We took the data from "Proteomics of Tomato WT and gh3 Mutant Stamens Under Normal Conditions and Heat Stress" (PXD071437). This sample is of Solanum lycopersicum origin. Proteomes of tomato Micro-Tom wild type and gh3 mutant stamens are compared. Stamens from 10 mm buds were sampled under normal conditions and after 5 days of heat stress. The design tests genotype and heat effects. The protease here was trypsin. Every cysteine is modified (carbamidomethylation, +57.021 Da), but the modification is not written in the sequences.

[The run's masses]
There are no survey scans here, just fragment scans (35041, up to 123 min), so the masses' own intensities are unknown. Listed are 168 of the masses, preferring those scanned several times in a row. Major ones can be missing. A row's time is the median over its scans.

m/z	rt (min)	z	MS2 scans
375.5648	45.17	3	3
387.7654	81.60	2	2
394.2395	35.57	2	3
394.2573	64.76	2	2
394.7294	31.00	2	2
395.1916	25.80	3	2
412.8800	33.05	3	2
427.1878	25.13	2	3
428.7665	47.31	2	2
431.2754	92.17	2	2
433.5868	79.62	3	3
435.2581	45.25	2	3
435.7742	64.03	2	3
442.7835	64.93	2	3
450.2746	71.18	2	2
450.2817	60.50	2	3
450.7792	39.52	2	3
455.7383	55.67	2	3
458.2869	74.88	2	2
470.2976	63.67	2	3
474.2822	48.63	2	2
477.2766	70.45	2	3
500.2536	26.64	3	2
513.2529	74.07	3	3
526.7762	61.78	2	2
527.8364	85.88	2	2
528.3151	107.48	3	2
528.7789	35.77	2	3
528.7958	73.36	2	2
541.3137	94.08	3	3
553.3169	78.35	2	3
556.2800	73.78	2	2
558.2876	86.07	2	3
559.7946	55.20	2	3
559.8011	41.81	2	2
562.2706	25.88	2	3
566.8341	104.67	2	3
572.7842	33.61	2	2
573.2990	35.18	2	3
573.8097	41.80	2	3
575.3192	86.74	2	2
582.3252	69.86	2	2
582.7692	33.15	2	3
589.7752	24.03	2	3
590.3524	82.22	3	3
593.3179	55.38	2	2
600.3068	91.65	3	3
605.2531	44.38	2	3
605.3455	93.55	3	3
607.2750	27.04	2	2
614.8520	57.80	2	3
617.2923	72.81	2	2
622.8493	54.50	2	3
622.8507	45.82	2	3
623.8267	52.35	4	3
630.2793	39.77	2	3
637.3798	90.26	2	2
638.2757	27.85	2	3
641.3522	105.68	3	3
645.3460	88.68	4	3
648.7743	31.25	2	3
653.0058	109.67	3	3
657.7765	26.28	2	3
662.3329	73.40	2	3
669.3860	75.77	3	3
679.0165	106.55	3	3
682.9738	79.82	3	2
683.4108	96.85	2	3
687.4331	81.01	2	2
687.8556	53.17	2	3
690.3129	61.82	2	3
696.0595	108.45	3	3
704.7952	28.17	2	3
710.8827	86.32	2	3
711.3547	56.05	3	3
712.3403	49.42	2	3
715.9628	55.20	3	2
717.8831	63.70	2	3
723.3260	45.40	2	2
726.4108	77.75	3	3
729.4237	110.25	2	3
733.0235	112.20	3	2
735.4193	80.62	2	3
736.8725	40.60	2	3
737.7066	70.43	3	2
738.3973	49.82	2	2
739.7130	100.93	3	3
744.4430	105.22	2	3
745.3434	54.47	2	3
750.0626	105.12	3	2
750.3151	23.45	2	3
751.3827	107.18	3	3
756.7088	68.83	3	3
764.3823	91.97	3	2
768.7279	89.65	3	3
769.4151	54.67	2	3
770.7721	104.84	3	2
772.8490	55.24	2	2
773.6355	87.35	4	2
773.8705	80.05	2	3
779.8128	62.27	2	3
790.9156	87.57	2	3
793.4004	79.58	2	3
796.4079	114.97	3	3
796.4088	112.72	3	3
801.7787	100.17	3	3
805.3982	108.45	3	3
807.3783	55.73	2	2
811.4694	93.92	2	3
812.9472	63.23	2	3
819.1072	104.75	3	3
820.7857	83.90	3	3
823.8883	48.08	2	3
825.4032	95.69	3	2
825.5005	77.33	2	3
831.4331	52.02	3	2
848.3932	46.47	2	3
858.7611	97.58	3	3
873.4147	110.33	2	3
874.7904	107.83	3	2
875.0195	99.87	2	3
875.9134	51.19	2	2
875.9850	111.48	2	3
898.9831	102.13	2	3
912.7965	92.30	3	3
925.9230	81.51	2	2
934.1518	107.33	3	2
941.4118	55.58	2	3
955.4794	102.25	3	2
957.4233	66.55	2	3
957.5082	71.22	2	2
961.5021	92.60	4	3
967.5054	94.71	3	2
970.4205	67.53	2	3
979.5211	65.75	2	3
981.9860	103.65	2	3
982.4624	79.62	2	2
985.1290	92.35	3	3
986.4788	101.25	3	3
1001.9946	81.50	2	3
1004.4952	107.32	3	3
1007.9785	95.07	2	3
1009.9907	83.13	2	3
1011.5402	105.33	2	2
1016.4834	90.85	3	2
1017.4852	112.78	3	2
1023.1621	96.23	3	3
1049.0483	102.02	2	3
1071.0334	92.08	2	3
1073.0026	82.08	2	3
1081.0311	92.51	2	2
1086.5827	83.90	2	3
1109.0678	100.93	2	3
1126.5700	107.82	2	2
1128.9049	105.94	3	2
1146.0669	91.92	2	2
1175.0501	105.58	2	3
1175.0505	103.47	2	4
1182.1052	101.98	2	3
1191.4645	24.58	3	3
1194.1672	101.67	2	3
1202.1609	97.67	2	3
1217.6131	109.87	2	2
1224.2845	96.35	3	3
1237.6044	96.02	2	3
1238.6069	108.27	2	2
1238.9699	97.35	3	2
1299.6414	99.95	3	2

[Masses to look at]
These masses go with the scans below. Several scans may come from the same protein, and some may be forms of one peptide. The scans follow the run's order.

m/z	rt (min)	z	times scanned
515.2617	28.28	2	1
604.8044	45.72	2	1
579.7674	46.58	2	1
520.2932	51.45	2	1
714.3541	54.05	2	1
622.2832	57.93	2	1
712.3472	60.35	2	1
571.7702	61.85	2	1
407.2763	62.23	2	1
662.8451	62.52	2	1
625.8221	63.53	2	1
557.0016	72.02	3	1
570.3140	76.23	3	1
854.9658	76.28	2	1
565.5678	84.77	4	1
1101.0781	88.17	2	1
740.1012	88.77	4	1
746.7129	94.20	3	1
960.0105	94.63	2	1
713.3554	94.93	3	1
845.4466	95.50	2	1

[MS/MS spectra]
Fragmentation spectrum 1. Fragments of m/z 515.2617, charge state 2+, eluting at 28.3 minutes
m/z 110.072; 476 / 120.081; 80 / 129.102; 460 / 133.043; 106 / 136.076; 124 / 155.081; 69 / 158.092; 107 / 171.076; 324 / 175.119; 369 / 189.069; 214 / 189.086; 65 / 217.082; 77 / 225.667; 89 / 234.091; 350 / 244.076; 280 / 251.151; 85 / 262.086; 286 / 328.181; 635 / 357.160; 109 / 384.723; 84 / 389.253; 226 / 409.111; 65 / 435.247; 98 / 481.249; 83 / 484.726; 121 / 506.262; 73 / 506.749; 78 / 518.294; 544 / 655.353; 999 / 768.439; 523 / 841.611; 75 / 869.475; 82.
Labelled peaks:
| m/z | ion |
|---|---|
| 175.119 | y1 +R |
| 389.253 | y3 +TI |
| 518.294 | y4 +E |
| 655.353 | y5 +H |
| 328.181 | y5 2+ |
| 768.439 | y6 +L |
| 384.723 | y6 2+ |
| 435.247 | y7 2+ +T |
| 262.086 | b2 +CT |
| 158.092 | y1-NH3 |
| 244.076 | b2-H2O |
| 357.160 | b3-H2O |
| 133.043 | a1 |
| 234.091 | a2 |
| 506.262 | parent-H2O 2+ |
| 506.749 | parent-NH3 2+ |
| 251.151 | internal LH |
| 110.072 | H immonium |
Possible peptides:
1. CTLHETIR (firm)
Source protein: Coatomer subunit alpha (LOC101251283, K4BVH7)

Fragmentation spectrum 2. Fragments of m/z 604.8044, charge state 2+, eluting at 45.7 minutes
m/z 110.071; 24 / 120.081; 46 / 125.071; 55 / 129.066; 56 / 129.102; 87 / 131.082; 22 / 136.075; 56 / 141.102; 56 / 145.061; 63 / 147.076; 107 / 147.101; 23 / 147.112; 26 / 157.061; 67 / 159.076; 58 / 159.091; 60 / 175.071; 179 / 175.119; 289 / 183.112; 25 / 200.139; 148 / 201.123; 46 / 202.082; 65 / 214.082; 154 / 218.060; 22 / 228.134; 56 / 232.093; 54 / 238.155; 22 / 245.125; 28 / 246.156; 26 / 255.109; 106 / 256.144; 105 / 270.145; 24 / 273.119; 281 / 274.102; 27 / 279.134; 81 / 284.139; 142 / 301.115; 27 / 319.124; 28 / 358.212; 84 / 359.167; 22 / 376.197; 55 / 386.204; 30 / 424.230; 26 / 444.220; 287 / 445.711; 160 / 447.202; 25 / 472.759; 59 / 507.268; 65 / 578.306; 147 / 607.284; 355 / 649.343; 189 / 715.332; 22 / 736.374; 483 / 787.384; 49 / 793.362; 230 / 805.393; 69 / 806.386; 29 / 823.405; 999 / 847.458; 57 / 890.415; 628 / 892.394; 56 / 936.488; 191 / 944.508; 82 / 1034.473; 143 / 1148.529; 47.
Labelled peaks:
| m/z | ion |
|---|---|
| 175.119 | y1 +R |
| 246.156 | y2 +A |
| 507.268 | y4 +NF |
| 578.306 | y5 +A |
| 649.343 | y6 +A |
| 736.374 | y7 +S |
| 823.405 | y8 +S |
| 936.488 | y9 +L |
| 159.076 | b2 +AS |
| 273.119 | b3 +N |
| 386.204 | b4 +L |
| 376.197 | y3-NH3 |
| 805.393 | y8-H2O |
| 806.386 | y8-NH3 |
| 255.109 | b3-H2O |
| 131.082 | a2 |
| 245.125 | a3 |
| 147.076 | internal SS-CO |
| 157.061 | internal SS-H2O |
| 175.071 | internal SS |
| 183.112 | internal LS-H2O |
| 200.139 | internal NL-CO |
| 201.123 | internal LS |
| 202.082 | internal SN |
| 228.134 | internal NL |
| 120.081 | F immonium |
Possible peptides:
1. ASNLSSAANFAR (firm)
Source protein: Coatomer subunit alpha (LOC101251283, K4BVH7)

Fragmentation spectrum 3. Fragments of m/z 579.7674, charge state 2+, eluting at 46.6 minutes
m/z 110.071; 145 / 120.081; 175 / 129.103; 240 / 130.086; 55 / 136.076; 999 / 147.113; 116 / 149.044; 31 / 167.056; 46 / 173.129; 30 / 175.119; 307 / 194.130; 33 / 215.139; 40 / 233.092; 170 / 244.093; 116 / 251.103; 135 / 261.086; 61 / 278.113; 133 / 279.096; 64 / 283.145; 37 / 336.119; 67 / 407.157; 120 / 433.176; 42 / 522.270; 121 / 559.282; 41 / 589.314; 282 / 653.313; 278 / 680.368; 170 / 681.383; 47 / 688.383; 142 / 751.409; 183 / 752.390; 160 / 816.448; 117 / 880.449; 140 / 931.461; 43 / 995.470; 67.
Labelled peaks:
| m/z | ion |
|---|---|
| 175.119 | y1 +R |
| 522.270 | y4 +SM[Oxidation]I |
| 653.313 | y5 +M |
| 752.390 | y6 +V |
| 880.449 | y7 +Q |
| 995.470 | y8 +D |
| 279.096 | b2 +YD |
| 407.157 | b3 +Q |
| 589.314 | y5-CH4SO |
| 688.383 | y6-CH4SO |
| 261.086 | b2-H2O |
| 251.103 | a2 |
| 244.093 | internal DQ |
| 136.076 | Y immonium |
Possible peptides:
1. YDQVMSM[Oxidation]IR (good)
Source protein: Coatomer subunit alpha (LOC101251283, K4BVH7)

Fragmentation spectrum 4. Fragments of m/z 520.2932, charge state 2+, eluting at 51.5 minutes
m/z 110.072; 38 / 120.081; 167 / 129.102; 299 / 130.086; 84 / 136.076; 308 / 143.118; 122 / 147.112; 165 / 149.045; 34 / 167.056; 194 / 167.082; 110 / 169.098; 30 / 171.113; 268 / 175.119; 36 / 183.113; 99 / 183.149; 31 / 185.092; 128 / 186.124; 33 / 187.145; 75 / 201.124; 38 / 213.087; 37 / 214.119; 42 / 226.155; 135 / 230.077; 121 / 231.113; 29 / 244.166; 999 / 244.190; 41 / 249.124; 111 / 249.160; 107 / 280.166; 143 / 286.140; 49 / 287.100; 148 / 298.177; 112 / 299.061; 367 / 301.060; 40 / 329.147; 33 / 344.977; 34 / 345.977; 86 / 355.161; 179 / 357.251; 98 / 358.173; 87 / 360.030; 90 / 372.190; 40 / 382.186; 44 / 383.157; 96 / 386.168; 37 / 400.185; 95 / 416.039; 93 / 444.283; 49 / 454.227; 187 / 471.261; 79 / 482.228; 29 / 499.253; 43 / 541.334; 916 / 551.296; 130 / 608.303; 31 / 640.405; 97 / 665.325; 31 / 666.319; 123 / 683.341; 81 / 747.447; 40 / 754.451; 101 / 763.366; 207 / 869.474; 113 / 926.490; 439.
Labelled peaks:
| m/z | ion |
|---|---|
| 147.112 | y1 +K |
| 244.166 | y2 +P |
| 357.251 | y3 +L |
| 444.283 | y4 +S |
| 541.334 | y5 +P |
| 640.405 | y6 +V |
| 754.451 | y7 +N |
| 869.474 | y8 +D |
| 926.490 | y9 +G |
| 171.113 | b2 +LG |
| 286.140 | b3 +D |
| 400.185 | b4 +N |
| 499.253 | b5 +V |
| 683.341 | b7 +PS |
| 129.102 | y1-H2O |
| 130.086 | y1-NH3 |
| 226.155 | y2-H2O |
| 383.157 | b4-NH3 |
| 482.228 | b5-NH3 |
| 665.325 | b7-H2O |
| 666.319 | b7-NH3 |
| 143.118 | a2 |
| 372.190 | a4 |
| 167.082 | internal PS-H2O |
| 183.113 | internal SL-H2O |
| 185.092 | internal PS |
| 186.124 | internal NV-CO |
| 201.124 | internal SL |
| 214.119 | internal NV |
| 230.077 | internal DN |
| 280.166 | internal PSL-H2O |
| 287.100 | internal GDN |
| 298.177 | internal PSL |
| 329.147 | internal DNV |
| 386.168 | internal GDNV |
Possible peptides:
1. LGDNVPSLPK (firm)
Source protein: Coatomer subunit alpha (LOC101251283, K4BVH7)

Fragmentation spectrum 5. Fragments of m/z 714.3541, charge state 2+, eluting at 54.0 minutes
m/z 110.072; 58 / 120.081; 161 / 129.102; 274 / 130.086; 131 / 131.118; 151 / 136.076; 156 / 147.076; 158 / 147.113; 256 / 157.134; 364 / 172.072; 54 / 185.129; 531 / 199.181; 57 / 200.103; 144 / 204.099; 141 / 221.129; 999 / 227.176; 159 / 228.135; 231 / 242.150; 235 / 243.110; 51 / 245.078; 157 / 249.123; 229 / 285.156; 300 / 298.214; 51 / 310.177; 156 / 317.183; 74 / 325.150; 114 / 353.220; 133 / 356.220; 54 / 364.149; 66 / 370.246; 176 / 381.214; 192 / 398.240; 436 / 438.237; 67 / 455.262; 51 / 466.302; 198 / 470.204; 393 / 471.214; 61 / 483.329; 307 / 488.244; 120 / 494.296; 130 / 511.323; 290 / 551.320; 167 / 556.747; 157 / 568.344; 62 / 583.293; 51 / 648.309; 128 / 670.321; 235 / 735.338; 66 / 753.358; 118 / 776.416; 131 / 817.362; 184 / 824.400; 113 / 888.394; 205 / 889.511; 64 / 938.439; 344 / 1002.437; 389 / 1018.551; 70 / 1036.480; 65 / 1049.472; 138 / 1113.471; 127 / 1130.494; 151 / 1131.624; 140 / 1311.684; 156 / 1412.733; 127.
Labelled peaks:
| m/z | ion |
|---|---|
| 147.113 | y1 +K |
| 310.177 | y2 +Y |
| 470.204 | y3 +C |
| 583.293 | y4 +I |
| 670.321 | y5 +S |
| 817.362 | y6 +M[Oxidation] |
| 888.394 | y7 +A |
| 1002.437 | y8 +N |
| 1130.494 | y9 +Q |
| 185.129 | b2 +LA |
| 298.214 | b3 +L |
| 129.102 | y1-H2O |
| 130.086 | y1-NH3 |
| 753.358 | y6-CH4SO |
| 824.400 | y7-CH4SO |
| 938.439 | y8-CH4SO |
| 1113.471 | y9-NH3 |
| 556.747 | y9-H2O 2+ |
| 157.134 | a2 |
| 136.076 | Y immonium |
Possible peptides:
1. LALQNAM[Oxidation]SICYK (firm)
Source protein: Coatomer subunit alpha (LOC101251283, K4BVH7)

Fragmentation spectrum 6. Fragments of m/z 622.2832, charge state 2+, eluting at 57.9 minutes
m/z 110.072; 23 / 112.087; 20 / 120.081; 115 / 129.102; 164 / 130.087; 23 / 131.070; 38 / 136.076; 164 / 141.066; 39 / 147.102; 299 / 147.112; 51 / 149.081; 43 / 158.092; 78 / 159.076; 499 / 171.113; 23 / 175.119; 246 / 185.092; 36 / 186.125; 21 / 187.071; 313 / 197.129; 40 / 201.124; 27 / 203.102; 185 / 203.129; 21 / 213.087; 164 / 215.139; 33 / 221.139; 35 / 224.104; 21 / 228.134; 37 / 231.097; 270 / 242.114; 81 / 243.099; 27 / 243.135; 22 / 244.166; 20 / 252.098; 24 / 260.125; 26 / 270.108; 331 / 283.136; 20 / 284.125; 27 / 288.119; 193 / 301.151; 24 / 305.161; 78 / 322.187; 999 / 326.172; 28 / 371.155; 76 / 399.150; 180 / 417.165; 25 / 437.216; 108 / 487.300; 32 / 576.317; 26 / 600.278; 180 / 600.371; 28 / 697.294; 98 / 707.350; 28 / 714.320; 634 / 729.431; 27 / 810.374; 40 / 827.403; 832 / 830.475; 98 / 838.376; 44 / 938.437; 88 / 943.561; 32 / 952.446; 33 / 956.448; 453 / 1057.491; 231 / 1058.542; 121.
Labelled peaks:
| m/z | ion |
|---|---|
| 175.119 | y1 +R |
| 322.187 | y2 +F |
| 437.216 | y3 +D |
| 600.278 | y4 +Y |
| 714.320 | y5 +N |
| 827.403 | y6 +L |
| 956.448 | y7 +E |
| 1057.491 | y8 +T |
| 187.071 | b2 +DA |
| 288.119 | b3 +T |
| 417.165 | b4 +E |
| 158.092 | y1-NH3 |
| 305.161 | y2-NH3 |
| 697.294 | y5-NH3 |
| 810.374 | y6-NH3 |
| 938.437 | y7-H2O |
| 270.108 | b3-H2O |
| 399.150 | b4-H2O |
| 159.076 | a2 |
| 260.125 | a3 |
| 203.102 | internal TE-CO |
| 213.087 | internal TE-H2O |
| 215.139 | internal EL-CO |
| 228.134 | internal LN |
| 231.097 | internal TE |
| 243.135 | internal EL |
| 112.087 | R-NH3 immonium |
| 120.081 | F immonium |
| 136.076 | Y immonium |
Possible peptides:
1. DATELNYDFR (firm)
Source protein: Coatomer subunit alpha (LOC101251283, K4BVH7)

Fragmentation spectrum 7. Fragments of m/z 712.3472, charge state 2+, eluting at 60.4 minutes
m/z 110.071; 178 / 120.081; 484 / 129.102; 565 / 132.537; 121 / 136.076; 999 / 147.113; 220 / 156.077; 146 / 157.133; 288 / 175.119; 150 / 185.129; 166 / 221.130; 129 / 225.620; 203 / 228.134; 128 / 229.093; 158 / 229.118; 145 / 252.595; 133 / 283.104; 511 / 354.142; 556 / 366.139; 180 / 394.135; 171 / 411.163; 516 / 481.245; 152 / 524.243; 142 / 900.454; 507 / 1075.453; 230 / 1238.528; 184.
Labelled peaks:
| m/z | ion |
|---|---|
| 147.113 | y1 +K |
| 900.454 | y7 |
| 283.104 | b3 +[Gln->pyro-Glu]-QGN |
| 354.142 | b4 +A |
| 411.163 | b5 +G |
| 524.243 | b6 +I |
| 129.102 | y1-H2O |
| 394.135 | b5-NH3 |
| 229.118 | internal VE |
| 136.076 | Y immonium |
Possible peptides:
1. [Gln->pyro-Glu]-QGNAGIVEYAYQK (good)
Source protein: Coatomer subunit alpha (LOC101251283, K4BVH7)

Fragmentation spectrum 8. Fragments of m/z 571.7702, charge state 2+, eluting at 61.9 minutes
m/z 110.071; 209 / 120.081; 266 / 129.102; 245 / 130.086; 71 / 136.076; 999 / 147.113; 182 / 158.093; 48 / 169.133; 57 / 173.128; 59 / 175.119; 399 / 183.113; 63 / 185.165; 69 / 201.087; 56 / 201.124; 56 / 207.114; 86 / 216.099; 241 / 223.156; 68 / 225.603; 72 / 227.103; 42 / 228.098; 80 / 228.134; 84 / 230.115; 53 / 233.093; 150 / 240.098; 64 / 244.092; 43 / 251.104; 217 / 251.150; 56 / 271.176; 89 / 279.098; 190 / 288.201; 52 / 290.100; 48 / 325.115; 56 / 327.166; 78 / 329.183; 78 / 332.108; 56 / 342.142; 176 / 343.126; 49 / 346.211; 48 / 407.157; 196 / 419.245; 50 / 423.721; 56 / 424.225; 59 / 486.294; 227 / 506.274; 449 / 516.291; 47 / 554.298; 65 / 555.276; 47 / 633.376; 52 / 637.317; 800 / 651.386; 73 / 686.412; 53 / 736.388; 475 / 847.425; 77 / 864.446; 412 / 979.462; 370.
Against scan 3, this peptide measures about 15.99 Da lighter. Shared peaks include that scan's b2, b3 and y1. Moved by the same mass: that scan's y4 to 506.274, y5 to 637.317, y6 to 736.388, y7 to 864.446, y8 to 979.462.
Labelled peaks:
| m/z | ion |
|---|---|
| 175.119 | y1 +R |
| 288.201 | y2 +I |
| 419.245 | y3 +M |
| 506.274 | y4 +S |
| 637.317 | y5 +M |
| 736.388 | y6 +V |
| 864.446 | y7 +Q |
| 979.462 | y8 +D |
| 279.098 | b2 +YD |
| 407.157 | b3 +Q |
| 158.093 | y1-NH3 |
| 271.176 | y2-NH3 |
| 847.425 | y7-NH3 |
| 423.721 | y7-H2O 2+ |
| 251.104 | a2 |
| 216.099 | internal DQ-CO |
| 228.134 | internal QV |
| 244.092 | internal DQ |
| 136.076 | Y immonium |
| 424.225 | y7-H2O 2+ iso1 |
Possible peptides:
1. YDQVMSMIR (firm)
Source protein: Coatomer subunit alpha (LOC101251283, K4BVH7)

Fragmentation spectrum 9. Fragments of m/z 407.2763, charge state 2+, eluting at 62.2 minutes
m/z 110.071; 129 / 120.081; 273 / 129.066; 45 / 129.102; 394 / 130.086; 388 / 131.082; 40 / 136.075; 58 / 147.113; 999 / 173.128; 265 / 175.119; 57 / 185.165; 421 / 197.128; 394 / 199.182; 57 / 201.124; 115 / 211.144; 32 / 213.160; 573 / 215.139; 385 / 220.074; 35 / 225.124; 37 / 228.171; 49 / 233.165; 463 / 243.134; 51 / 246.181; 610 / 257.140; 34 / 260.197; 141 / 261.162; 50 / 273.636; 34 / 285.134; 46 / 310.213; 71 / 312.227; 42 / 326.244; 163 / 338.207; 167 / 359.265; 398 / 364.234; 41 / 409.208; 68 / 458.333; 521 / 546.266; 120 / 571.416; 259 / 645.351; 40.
Labelled peaks:
| m/z | ion |
|---|---|
| 147.113 | y1 +K |
| 246.181 | y2 +V |
| 359.265 | y3 +I |
| 458.333 | y4 +V |
| 571.416 | y5 +I |
| 243.134 | b2 +EL |
| 129.102 | y1-H2O |
| 130.086 | y1-NH3 |
| 228.171 | y2-H2O |
| 225.124 | b2-H2O |
| 338.207 | b3-H2O |
| 215.139 | a2 |
| 185.165 | internal IV-CO |
| 213.160 | internal IV |
| 312.227 | internal VIV |
| 326.244 | internal LIV |
Possible peptides:
1. ELIVIVK (good)
Source protein: Coatomer subunit alpha (LOC101251283, K4BVH7)

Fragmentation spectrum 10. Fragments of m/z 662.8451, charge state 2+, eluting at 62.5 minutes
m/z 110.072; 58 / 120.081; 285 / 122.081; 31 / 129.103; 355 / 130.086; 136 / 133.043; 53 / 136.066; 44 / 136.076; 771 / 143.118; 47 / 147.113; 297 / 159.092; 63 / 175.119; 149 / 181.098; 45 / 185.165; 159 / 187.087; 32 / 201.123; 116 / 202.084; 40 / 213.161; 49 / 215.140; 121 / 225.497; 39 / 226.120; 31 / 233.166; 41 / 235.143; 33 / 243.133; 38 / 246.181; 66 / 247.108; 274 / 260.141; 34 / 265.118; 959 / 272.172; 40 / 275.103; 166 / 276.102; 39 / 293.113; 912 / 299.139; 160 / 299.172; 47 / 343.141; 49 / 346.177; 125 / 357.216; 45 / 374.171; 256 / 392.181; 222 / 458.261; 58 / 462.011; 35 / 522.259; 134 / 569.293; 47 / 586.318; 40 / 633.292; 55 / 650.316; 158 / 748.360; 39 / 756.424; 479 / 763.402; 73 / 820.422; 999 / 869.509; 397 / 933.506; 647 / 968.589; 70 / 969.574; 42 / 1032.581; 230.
Labelled peaks:
| m/z | ion |
|---|---|
| 147.113 | y1 +K |
| 246.181 | y2 +V |
| 522.259 | y4 +M[Oxidation]E |
| 650.316 | y5 +Q |
| 763.402 | y6 +L |
| 820.422 | y7 +G |
| 933.506 | y8 +L |
| 1032.581 | y9 +V |
| 293.113 | b2 +EY |
| 392.181 | b3 +V |
| 129.103 | y1-H2O |
| 130.086 | y1-NH3 |
| 357.216 | y3-H2O |
| 458.261 | y4-CH4SO |
| 586.318 | y5-CH4SO |
| 633.292 | y5-NH3 |
| 756.424 | y7-CH4SO |
| 869.509 | y8-CH4SO |
| 275.103 | b2-H2O |
| 374.171 | b3-H2O |
| 265.118 | a2 |
| 185.165 | internal VL-CO |
| 213.161 | internal VL |
| 276.102 | internal QM[Oxidation] |
| 299.172 | internal GLQ |
| 136.076 | Y immonium |
Possible peptides:
1. EYVLGLQM[Oxidation]EVK (firm)
Source protein: Coatomer subunit alpha (LOC101251283, K4BVH7)

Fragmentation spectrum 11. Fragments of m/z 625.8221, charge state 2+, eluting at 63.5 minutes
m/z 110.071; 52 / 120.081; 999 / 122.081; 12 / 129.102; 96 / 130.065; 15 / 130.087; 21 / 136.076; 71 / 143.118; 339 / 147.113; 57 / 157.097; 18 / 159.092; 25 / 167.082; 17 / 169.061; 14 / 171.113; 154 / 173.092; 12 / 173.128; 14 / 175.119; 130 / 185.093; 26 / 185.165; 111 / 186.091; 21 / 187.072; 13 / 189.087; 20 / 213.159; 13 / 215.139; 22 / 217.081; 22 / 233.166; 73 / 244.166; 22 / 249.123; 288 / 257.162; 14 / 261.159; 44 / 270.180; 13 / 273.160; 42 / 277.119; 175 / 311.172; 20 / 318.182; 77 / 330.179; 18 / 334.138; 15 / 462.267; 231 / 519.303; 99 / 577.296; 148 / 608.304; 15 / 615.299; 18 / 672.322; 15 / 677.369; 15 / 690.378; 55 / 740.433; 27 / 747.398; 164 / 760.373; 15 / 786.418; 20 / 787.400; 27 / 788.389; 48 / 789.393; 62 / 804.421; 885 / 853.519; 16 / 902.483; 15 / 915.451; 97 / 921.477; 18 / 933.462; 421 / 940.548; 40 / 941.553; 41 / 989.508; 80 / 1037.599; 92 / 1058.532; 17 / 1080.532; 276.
Labelled peaks:
| m/z | ion |
|---|---|
| 175.119 | y1 +R |
| 462.267 | y4 +STV |
| 577.296 | y5 +D |
| 690.378 | y6 +L |
| 747.398 | y7 +G |
| 804.421 | y8 +G |
| 933.462 | y9 +E |
| 1080.532 | y10 +F |
| 171.113 | b2 +GI |
| 318.182 | b3 +F |
| 257.162 | y2-NH3 |
| 786.418 | y8-H2O |
| 787.400 | y8-NH3 |
| 915.451 | y9-H2O |
| 143.118 | a2 |
| 169.061 | internal EG-H2O |
| 187.072 | internal EG |
| 189.087 | internal ST |
| 233.166 | internal IF-CO |
| 249.123 | internal FE-CO |
| 261.159 | internal IF |
| 277.119 | internal FE |
| 334.138 | internal FEG |
| 120.081 | F immonium |
Possible peptides:
1. GIFEGGLDSTVR (firm)
Source protein: Coatomer subunit alpha (LOC101251283, K4BVH7)
Further peaks fit a co-eluting peptide: VLPSIIHETLK/2 at m/z 625.38, with y1 147.113, b2 213.159, y6 740.433, y7 853.519, y8 940.548, y9 1037.599

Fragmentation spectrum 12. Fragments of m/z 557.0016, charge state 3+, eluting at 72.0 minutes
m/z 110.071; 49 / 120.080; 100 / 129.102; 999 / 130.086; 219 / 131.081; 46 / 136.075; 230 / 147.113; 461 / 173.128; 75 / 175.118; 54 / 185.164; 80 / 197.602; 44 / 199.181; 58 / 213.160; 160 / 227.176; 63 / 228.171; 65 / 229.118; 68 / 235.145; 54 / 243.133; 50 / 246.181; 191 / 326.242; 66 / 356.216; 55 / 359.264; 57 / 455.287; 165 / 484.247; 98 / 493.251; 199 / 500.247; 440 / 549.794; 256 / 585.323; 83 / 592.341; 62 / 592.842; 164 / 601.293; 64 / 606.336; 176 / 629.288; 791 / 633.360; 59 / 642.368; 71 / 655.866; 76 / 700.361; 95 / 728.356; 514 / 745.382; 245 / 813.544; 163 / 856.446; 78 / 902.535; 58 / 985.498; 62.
Relative to scan 9, this peptide measures about 855.44 Da heavier. Recurring here: that scan's y1, y2 and y3.
Labelled peaks:
| m/z | ion |
|---|---|
| 147.113 | y1 +K |
| 246.181 | y2 +V |
| 359.264 | y3 +I |
| 813.544 | y7 |
| 500.247 | b4 |
| 629.288 | b5 +E |
| 728.356 | b6 +V |
| 856.446 | b7 +K |
| 985.498 | b8 +E |
| 493.251 | b8 2+ |
| 549.794 | b9 2+ +L |
| 606.336 | b10 2+ +I |
| 655.866 | b11 2+ +V |
| 129.102 | y1-H2O |
| 130.086 | y1-NH3 |
| 228.171 | y2-H2O |
| 484.247 | b8-H2O 2+ |
| 601.293 | a5 |
| 700.361 | a6 |
| 185.164 | internal IV-CO |
| 199.181 | internal LI-CO |
| 213.160 | internal IV |
| 227.176 | internal LI |
| 229.118 | internal EV |
| 243.133 | internal EL |
| 326.242 | internal LIV |
| 356.216 | internal ELI |
| 455.287 | internal ELIV |
Possible peptides:
1. REVDEVKELIVIVK (firm)
Source protein: Coatomer subunit alpha (LOC101251283, K4BVH7)

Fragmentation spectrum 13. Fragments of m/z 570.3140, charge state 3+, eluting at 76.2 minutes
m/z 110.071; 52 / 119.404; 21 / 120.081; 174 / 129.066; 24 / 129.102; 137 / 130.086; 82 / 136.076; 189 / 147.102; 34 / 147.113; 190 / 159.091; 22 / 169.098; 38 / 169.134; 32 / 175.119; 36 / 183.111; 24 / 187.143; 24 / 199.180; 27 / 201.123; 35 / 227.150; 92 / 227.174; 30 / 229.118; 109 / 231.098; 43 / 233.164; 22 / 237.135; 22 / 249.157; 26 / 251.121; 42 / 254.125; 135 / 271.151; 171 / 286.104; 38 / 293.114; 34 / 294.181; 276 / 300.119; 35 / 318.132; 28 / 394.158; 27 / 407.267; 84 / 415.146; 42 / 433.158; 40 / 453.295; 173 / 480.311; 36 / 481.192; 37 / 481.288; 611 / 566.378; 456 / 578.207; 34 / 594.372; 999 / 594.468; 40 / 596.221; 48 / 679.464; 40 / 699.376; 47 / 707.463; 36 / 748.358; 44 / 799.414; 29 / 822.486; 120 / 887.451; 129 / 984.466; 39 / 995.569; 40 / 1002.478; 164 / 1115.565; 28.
Labelled peaks:
| m/z | ion |
|---|---|
| 147.113 | y1 +K |
| 294.181 | y2 +F |
| 407.267 | y3 +I |
| 699.376 | y5 +EY |
| 887.451 | y7 +ST |
| 1002.478 | y8 +D |
| 1115.565 | y9 +I |
| 271.151 | b2 +NR |
| 481.288 | b4 +PI |
| 594.372 | b5 +I |
| 707.463 | b6 +I |
| 822.486 | b7 +D |
| 129.102 | y1-H2O |
| 130.086 | y1-NH3 |
| 984.466 | y8-H2O |
| 254.125 | b2-NH3 |
| 453.295 | a4 |
| 566.378 | a5 |
| 679.464 | a6 |
| 199.180 | internal II-CO |
| 201.123 | internal ID-CO |
| 227.174 | internal II |
| 229.118 | internal ID |
| 231.098 | internal TE |
| 293.114 | internal EY |
| 300.119 | internal STE-H2O |
| 318.132 | internal STE |
| 394.158 | internal TEY |
| 433.158 | internal DSTE |
| 481.192 | internal STEY |
| 120.081 | F immonium |
| 136.076 | Y immonium |
Possible peptides:
1. NRPIIIDSTEYIFK (firm)
Source protein: Coatomer subunit alpha (LOC101251283, K4BVH7)

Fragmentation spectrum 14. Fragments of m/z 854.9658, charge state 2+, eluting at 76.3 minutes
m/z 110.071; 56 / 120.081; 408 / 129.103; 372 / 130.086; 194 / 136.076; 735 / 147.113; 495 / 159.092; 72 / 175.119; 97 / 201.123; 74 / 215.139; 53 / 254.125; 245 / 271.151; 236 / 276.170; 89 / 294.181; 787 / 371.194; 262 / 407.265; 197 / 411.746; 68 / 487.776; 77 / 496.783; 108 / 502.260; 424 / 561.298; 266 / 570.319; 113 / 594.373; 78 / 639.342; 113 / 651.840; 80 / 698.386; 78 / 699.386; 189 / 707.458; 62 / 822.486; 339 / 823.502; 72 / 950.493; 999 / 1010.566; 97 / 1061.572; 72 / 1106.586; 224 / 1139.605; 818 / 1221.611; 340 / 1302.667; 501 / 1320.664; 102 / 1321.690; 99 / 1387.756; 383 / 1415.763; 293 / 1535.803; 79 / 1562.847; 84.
Same neutral mass as scan 13, at another charge and at about the same time. Shared peaks include scan 13's b2, b5, b6, b7, y1, y2 and y3.
Labelled peaks:
| m/z | ion |
|---|---|
| 147.113 | y1 +K |
| 294.181 | y2 +F |
| 407.265 | y3 +I |
| 271.151 | b2 +NR |
| 594.373 | b5 +PII |
| 707.458 | b6 +I |
| 822.486 | b7 +D |
| 411.746 | b7 2+ |
| 1010.566 | b9 +ST |
| 1139.605 | b10 +E |
| 1302.667 | b11 +Y |
| 651.840 | b11 2+ |
| 1415.763 | b12 +I |
| 129.103 | y1-H2O |
| 130.086 | y1-NH3 |
| 276.170 | y2-H2O |
| 254.125 | b2-NH3 |
| 496.783 | b9-H2O 2+ |
| 561.298 | b10-H2O 2+ |
| 1387.756 | a12 |
| 120.081 | F immonium |
| 136.076 | Y immonium |
Possible peptides:
1. NRPIIIDSTEYIFK (firm)
Source protein: Coatomer subunit alpha (LOC101251283, K4BVH7)

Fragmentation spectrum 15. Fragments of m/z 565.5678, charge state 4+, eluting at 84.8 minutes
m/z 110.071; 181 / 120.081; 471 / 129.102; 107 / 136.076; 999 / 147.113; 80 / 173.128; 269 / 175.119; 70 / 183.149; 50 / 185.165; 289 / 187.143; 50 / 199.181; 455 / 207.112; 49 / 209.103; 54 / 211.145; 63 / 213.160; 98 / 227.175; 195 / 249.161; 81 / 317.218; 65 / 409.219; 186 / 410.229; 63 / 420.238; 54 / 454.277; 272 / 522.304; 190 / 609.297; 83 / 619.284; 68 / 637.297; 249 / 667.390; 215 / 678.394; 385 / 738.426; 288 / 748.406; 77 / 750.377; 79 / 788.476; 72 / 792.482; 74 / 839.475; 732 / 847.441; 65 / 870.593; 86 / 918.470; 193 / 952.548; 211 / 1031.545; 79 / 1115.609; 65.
Labelled peaks:
| m/z | ion |
|---|---|
| 147.113 | y1 +K |
| 317.218 | y3 +GL |
| 454.277 | y4 +H |
| 667.390 | y6 +NV |
| 738.426 | y7 +A |
| 839.475 | y8 +T |
| 420.238 | y8 2+ |
| 952.548 | y9 +I |
| 1115.609 | y10 +Y |
| 227.175 | b2 +IL |
| 750.377 | b7 |
| 129.102 | y1-H2O |
| 199.181 | a2 |
| 183.149 | internal LP-CO |
| 211.145 | internal LP |
| 110.071 | H immonium |
| 136.076 | Y immonium |
Possible peptides:
1. ILEEAGHLPLAYITANVHGLK (firm)
Source protein: Coatomer subunit alpha (LOC101251283, K4BVH7)

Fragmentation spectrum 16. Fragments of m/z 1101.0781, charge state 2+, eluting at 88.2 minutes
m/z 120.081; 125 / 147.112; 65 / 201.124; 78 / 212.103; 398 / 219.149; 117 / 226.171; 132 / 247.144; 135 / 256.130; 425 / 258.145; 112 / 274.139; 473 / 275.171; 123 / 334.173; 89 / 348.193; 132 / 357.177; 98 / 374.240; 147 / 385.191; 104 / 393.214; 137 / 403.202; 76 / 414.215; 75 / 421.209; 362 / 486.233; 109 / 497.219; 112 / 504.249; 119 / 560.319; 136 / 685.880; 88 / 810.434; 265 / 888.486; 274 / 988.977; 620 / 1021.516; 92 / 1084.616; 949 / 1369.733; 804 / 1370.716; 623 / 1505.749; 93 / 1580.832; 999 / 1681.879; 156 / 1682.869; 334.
Labelled peaks:
| m/z | ion |
|---|---|
| 147.112 | y1 +K |
| 275.171 | y2 +Q |
| 374.240 | y3 +V |
| 560.319 | y4 +W |
| 888.486 | y7 +SQI |
| 1084.616 | y9 +PV |
| 1369.733 | y12 +PGM |
| 1580.832 | y14 +PN |
| 1681.879 | y15 +T |
| 274.139 | b3 +SSV |
| 421.209 | b4 +F |
| 258.145 | y2-NH3 |
| 256.130 | b3-H2O |
| 403.202 | b4-H2O |
| 393.214 | a4 |
| 201.124 | internal VT |
| 212.103 | internal PN |
| 219.149 | internal VF-CO |
| 247.144 | internal VF |
| 334.173 | internal SVF |
| 348.193 | internal FVT |
| 385.191 | internal GMPV |
| 414.215 | internal WVQ |
| 497.219 | internal PNPGM |
| 120.081 | F immonium |
Possible peptides:
1. SSVFVTPNPGMPVSQIWVQK (firm)
Source protein: Coatomer subunit alpha (LOC101251283, K4BVH7)

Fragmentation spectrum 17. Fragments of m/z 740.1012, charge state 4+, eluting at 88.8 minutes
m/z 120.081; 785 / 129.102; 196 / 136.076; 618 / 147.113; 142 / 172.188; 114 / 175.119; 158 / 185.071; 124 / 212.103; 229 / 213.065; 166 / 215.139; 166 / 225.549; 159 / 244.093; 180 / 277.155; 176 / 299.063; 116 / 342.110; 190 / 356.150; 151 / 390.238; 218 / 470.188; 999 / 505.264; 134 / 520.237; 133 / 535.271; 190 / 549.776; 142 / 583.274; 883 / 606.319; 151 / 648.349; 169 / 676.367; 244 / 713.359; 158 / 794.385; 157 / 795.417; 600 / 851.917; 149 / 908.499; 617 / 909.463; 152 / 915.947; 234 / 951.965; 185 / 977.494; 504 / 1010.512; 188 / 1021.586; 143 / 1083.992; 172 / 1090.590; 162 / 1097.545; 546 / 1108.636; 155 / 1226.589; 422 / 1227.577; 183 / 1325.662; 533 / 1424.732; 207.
Labelled peaks: nothing assigned
Possible peptides: unidentified

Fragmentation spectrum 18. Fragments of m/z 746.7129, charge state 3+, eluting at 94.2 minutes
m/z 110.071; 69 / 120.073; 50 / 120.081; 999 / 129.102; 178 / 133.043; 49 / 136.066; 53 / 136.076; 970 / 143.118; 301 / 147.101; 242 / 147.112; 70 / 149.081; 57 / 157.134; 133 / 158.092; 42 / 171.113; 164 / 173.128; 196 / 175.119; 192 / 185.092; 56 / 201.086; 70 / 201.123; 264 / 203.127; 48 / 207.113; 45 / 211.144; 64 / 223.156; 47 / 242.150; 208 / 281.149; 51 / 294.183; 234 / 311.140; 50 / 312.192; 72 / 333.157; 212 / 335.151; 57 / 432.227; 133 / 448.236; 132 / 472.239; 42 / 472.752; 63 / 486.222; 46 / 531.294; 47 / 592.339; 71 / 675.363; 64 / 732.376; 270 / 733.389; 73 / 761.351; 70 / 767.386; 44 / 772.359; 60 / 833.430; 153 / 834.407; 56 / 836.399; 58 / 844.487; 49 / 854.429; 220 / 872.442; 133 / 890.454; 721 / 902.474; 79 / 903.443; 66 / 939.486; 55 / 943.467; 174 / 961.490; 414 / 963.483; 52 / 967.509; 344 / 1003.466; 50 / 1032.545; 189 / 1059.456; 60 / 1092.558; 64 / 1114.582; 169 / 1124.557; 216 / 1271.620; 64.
Labelled peaks:
| m/z | ion |
|---|---|
| 175.119 | y1 +R |
| 335.151 | y2 +C |
| 448.236 | y3 +L |
| 675.363 | y5 +NL |
| 732.376 | y6 +G |
| 833.430 | y7 +T |
| 890.454 | y8 +G |
| 961.490 | y9 +A |
| 1124.557 | y10 +Y |
| 1271.620 | y11 +F |
| 185.092 | b2 +SP |
| 854.429 | b9 |
| 967.509 | b10 +I |
| 1114.582 | b11 +F |
| 158.092 | y1-NH3 |
| 872.442 | y8-H2O |
| 943.467 | y9-H2O |
| 472.239 | y9-H2O 2+ |
| 211.144 | internal PL |
| 294.183 | internal LPT-H2O |
| 311.140 | internal FY |
| 312.192 | internal LPT |
| 486.222 | internal PTATD |
| 120.081 | F immonium |
| 133.043 | C(cam) immonium |
| 136.076 | Y immonium |
Possible peptides:
1. SPLPTATDAIFYAGTGNLLCR (firm)
Source protein: Coatomer subunit alpha (LOC101251283, K4BVH7)

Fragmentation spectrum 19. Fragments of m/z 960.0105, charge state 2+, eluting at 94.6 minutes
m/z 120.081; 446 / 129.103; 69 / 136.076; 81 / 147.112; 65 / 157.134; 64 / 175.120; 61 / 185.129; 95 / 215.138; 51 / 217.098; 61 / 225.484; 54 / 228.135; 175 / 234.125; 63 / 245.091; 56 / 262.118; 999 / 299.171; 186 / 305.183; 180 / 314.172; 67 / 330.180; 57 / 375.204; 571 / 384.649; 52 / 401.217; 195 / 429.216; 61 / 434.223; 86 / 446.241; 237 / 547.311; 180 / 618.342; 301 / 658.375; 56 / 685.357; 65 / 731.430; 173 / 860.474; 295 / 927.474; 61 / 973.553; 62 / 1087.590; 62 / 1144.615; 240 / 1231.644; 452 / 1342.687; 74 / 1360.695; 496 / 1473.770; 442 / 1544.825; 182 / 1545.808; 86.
Labelled peaks:
| m/z | ion |
|---|---|
| 147.112 | y1 +K |
| 305.183 | y3 +SA |
| 434.223 | y4 +E |
| 547.311 | y5 +L |
| 618.342 | y6 +A |
| 731.430 | y7 +I |
| 860.474 | y8 +E |
| 973.553 | y9 +I |
| 1087.590 | y10 +N |
| 1144.615 | y11 +G |
| 1231.644 | y12 +S |
| 1360.695 | y13 +E |
| 1473.770 | y14 +L |
| 1544.825 | y15 +A |
| 262.118 | b2 +FN |
| 375.204 | b3 +L |
| 446.241 | b4 +A |
| 129.103 | y1-H2O |
| 1342.687 | y13-H2O |
| 245.091 | b2-NH3 |
| 429.216 | b4-NH3 |
| 234.125 | a2 |
| 157.134 | internal LA-CO |
| 185.129 | internal LA |
| 228.135 | internal NL |
| 299.171 | internal NLA |
| 314.172 | internal ALE |
| 120.081 | F immonium |
Possible peptides:
1. FNLALESGNIEIALESAK (firm)
Source protein: Coatomer subunit alpha (LOC101251283, K4BVH7)

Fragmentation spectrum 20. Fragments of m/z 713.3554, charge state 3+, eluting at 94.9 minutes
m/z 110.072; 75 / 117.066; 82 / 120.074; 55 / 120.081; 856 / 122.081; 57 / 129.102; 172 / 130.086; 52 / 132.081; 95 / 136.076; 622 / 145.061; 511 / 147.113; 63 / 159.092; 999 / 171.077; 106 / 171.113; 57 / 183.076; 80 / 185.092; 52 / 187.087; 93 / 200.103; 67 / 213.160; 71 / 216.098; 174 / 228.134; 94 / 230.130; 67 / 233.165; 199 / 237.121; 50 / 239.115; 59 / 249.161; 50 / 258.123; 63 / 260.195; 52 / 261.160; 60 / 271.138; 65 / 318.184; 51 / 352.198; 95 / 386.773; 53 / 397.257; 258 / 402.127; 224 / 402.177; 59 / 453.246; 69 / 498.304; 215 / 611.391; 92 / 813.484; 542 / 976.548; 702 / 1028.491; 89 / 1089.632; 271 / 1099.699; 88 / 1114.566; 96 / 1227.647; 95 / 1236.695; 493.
Labelled peaks:
| m/z | ion |
|---|---|
| 147.113 | y1 +K |
| 260.195 | y2 +I |
| 397.257 | y3 +H |
| 498.304 | y4 +T |
| 611.391 | y5 +L |
| 813.484 | y7 +TT |
| 976.548 | y8 +Y |
| 1089.632 | y9 +I |
| 1236.695 | y10 +F |
| 145.061 | b2 +SG |
| 216.098 | b3 +A |
| 402.177 | b4 +W |
| 129.102 | y1-H2O |
| 130.086 | y1-NH3 |
| 117.066 | a2 |
| 230.130 | internal AW-CO |
| 233.165 | internal FI-CO |
| 239.115 | internal TH |
| 258.123 | internal AW |
| 261.160 | internal FI |
| 271.138 | internal NGV |
| 352.198 | internal LTH |
| 402.127 | internal DDNG |
| 453.246 | internal TLTH |
| 110.072 | H immonium |
| 120.081 | F immonium |
| 136.076 | Y immonium |
| 159.092 | W immonium |
Possible peptides:
1. SGAWDDNGVFIYTTLTHIK (firm)
Source protein: Coatomer subunit alpha (LOC101251283, K4BVH7)

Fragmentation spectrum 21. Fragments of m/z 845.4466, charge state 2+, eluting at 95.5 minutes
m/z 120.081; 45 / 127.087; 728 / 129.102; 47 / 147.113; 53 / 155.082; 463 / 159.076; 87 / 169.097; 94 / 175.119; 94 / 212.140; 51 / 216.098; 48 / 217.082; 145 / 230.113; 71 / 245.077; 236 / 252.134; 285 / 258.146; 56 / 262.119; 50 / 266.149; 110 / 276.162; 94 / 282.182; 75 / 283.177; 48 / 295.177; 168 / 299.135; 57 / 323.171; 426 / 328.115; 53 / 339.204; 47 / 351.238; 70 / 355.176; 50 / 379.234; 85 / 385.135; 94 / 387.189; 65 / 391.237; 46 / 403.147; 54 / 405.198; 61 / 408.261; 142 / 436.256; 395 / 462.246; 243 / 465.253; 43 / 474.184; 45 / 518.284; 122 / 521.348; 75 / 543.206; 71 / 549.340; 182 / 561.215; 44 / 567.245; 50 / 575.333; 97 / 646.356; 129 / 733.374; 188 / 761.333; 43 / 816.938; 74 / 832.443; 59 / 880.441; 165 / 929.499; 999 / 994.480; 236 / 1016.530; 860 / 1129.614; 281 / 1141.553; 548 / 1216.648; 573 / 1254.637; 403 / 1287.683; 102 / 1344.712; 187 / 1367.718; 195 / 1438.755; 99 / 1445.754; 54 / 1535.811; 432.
Labelled peaks:
| m/z | ion |
|---|---|
| 147.113 | y1 +K |
| 405.198 | y3 +EE |
| 518.284 | y4 +L |
| 733.374 | y6 +SQ |
| 880.441 | y7 +F |
| 994.480 | y8 +N |
| 1141.553 | y9 +F |
| 1254.637 | y10 +I |
| 1367.718 | y11 +L |
| 1438.755 | y12 +A |
| 1535.811 | y13 +P |
| 816.938 | y14 2+ +P |
| 155.082 | b2 +GP |
| 252.134 | b3 +P |
| 323.171 | b4 +A |
| 436.256 | b5 +L |
| 549.340 | b6 +I |
| 129.102 | y1-H2O |
| 258.146 | y2-H2O |
| 387.189 | y3-H2O |
| 127.087 | a2 |
| 295.177 | a4 |
| 408.261 | a5 |
| 521.348 | a6 |
| 169.097 | internal PA |
| 216.098 | internal SQ |
| 262.119 | internal FN |
| 266.149 | internal PPA |
| 282.182 | internal PAL |
| 379.234 | internal PPAL |
| 120.081 | F immonium |
Possible peptides:
1. GPPALIFNFSQLEEK (firm)
Source protein: Coatomer subunit alpha (LOC101251283, K4BVH7)

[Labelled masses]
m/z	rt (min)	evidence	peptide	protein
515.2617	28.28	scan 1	CTLHETIR	Coatomer subunit alpha (K4BVH7)
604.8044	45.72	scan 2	ASNLSSAANFAR	Coatomer subunit alpha (K4BVH7)
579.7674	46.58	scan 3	YDQVMSM[Oxidation]IR	Coatomer subunit alpha (K4BVH7)
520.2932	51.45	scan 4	LGDNVPSLPK	Coatomer subunit alpha (K4BVH7)
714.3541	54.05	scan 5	LALQNAM[Oxidation]SICYK	Coatomer subunit alpha (K4BVH7)
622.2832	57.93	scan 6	DATELNYDFR	Coatomer subunit alpha (K4BVH7)
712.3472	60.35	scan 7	[Gln->pyro-Glu]-QGNAGIVEYAYQK	Coatomer subunit alpha (K4BVH7)
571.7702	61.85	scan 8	YDQVMSMIR	Coatomer subunit alpha (K4BVH7)
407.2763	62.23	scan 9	ELIVIVK	Coatomer subunit alpha (K4BVH7)
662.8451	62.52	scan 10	EYVLGLQM[Oxidation]EVK	Coatomer subunit alpha (K4BVH7)
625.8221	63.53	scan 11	GIFEGGLDSTVR	Coatomer subunit alpha (K4BVH7)
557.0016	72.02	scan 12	REVDEVKELIVIVK	Coatomer subunit alpha (K4BVH7)
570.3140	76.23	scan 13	NRPIIIDSTEYIFK	Coatomer subunit alpha (K4BVH7)
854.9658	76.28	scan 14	NRPIIIDSTEYIFK	Coatomer subunit alpha (K4BVH7)
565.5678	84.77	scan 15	ILEEAGHLPLAYITANVHGLK	Coatomer subunit alpha (K4BVH7)
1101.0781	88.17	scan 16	SSVFVTPNPGMPVSQIWVQK	Coatomer subunit alpha (K4BVH7)
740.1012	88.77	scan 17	unlabelled	-
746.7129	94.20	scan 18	SPLPTATDAIFYAGTGNLLCR	Coatomer subunit alpha (K4BVH7)
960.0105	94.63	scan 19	FNLALESGNIEIALESAK	Coatomer subunit alpha (K4BVH7)
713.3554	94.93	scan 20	SGAWDDNGVFIYTTLTHIK	Coatomer subunit alpha (K4BVH7)
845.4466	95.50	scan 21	GPPALIFNFSQLEEK	Coatomer subunit alpha (K4BVH7)

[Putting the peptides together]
- Scans 1, 2, 3, 4, 5, 6, 7, 8, 9, 10, 11, 12, 13, 14, 15, 16, 18, 19, 20 and 21: 18 peptides of Coatomer subunit alpha (LOC101251283, K4BVH7). These scans cover residues 449-469, 524-531, 534-552, 589-602, 610-618, 651-668, 686-698, 750-770, 780-789, 816-827, 899-918, 992-1006, 1042-1066, 1096-1119 and 1148-1157 of its 1218 residues.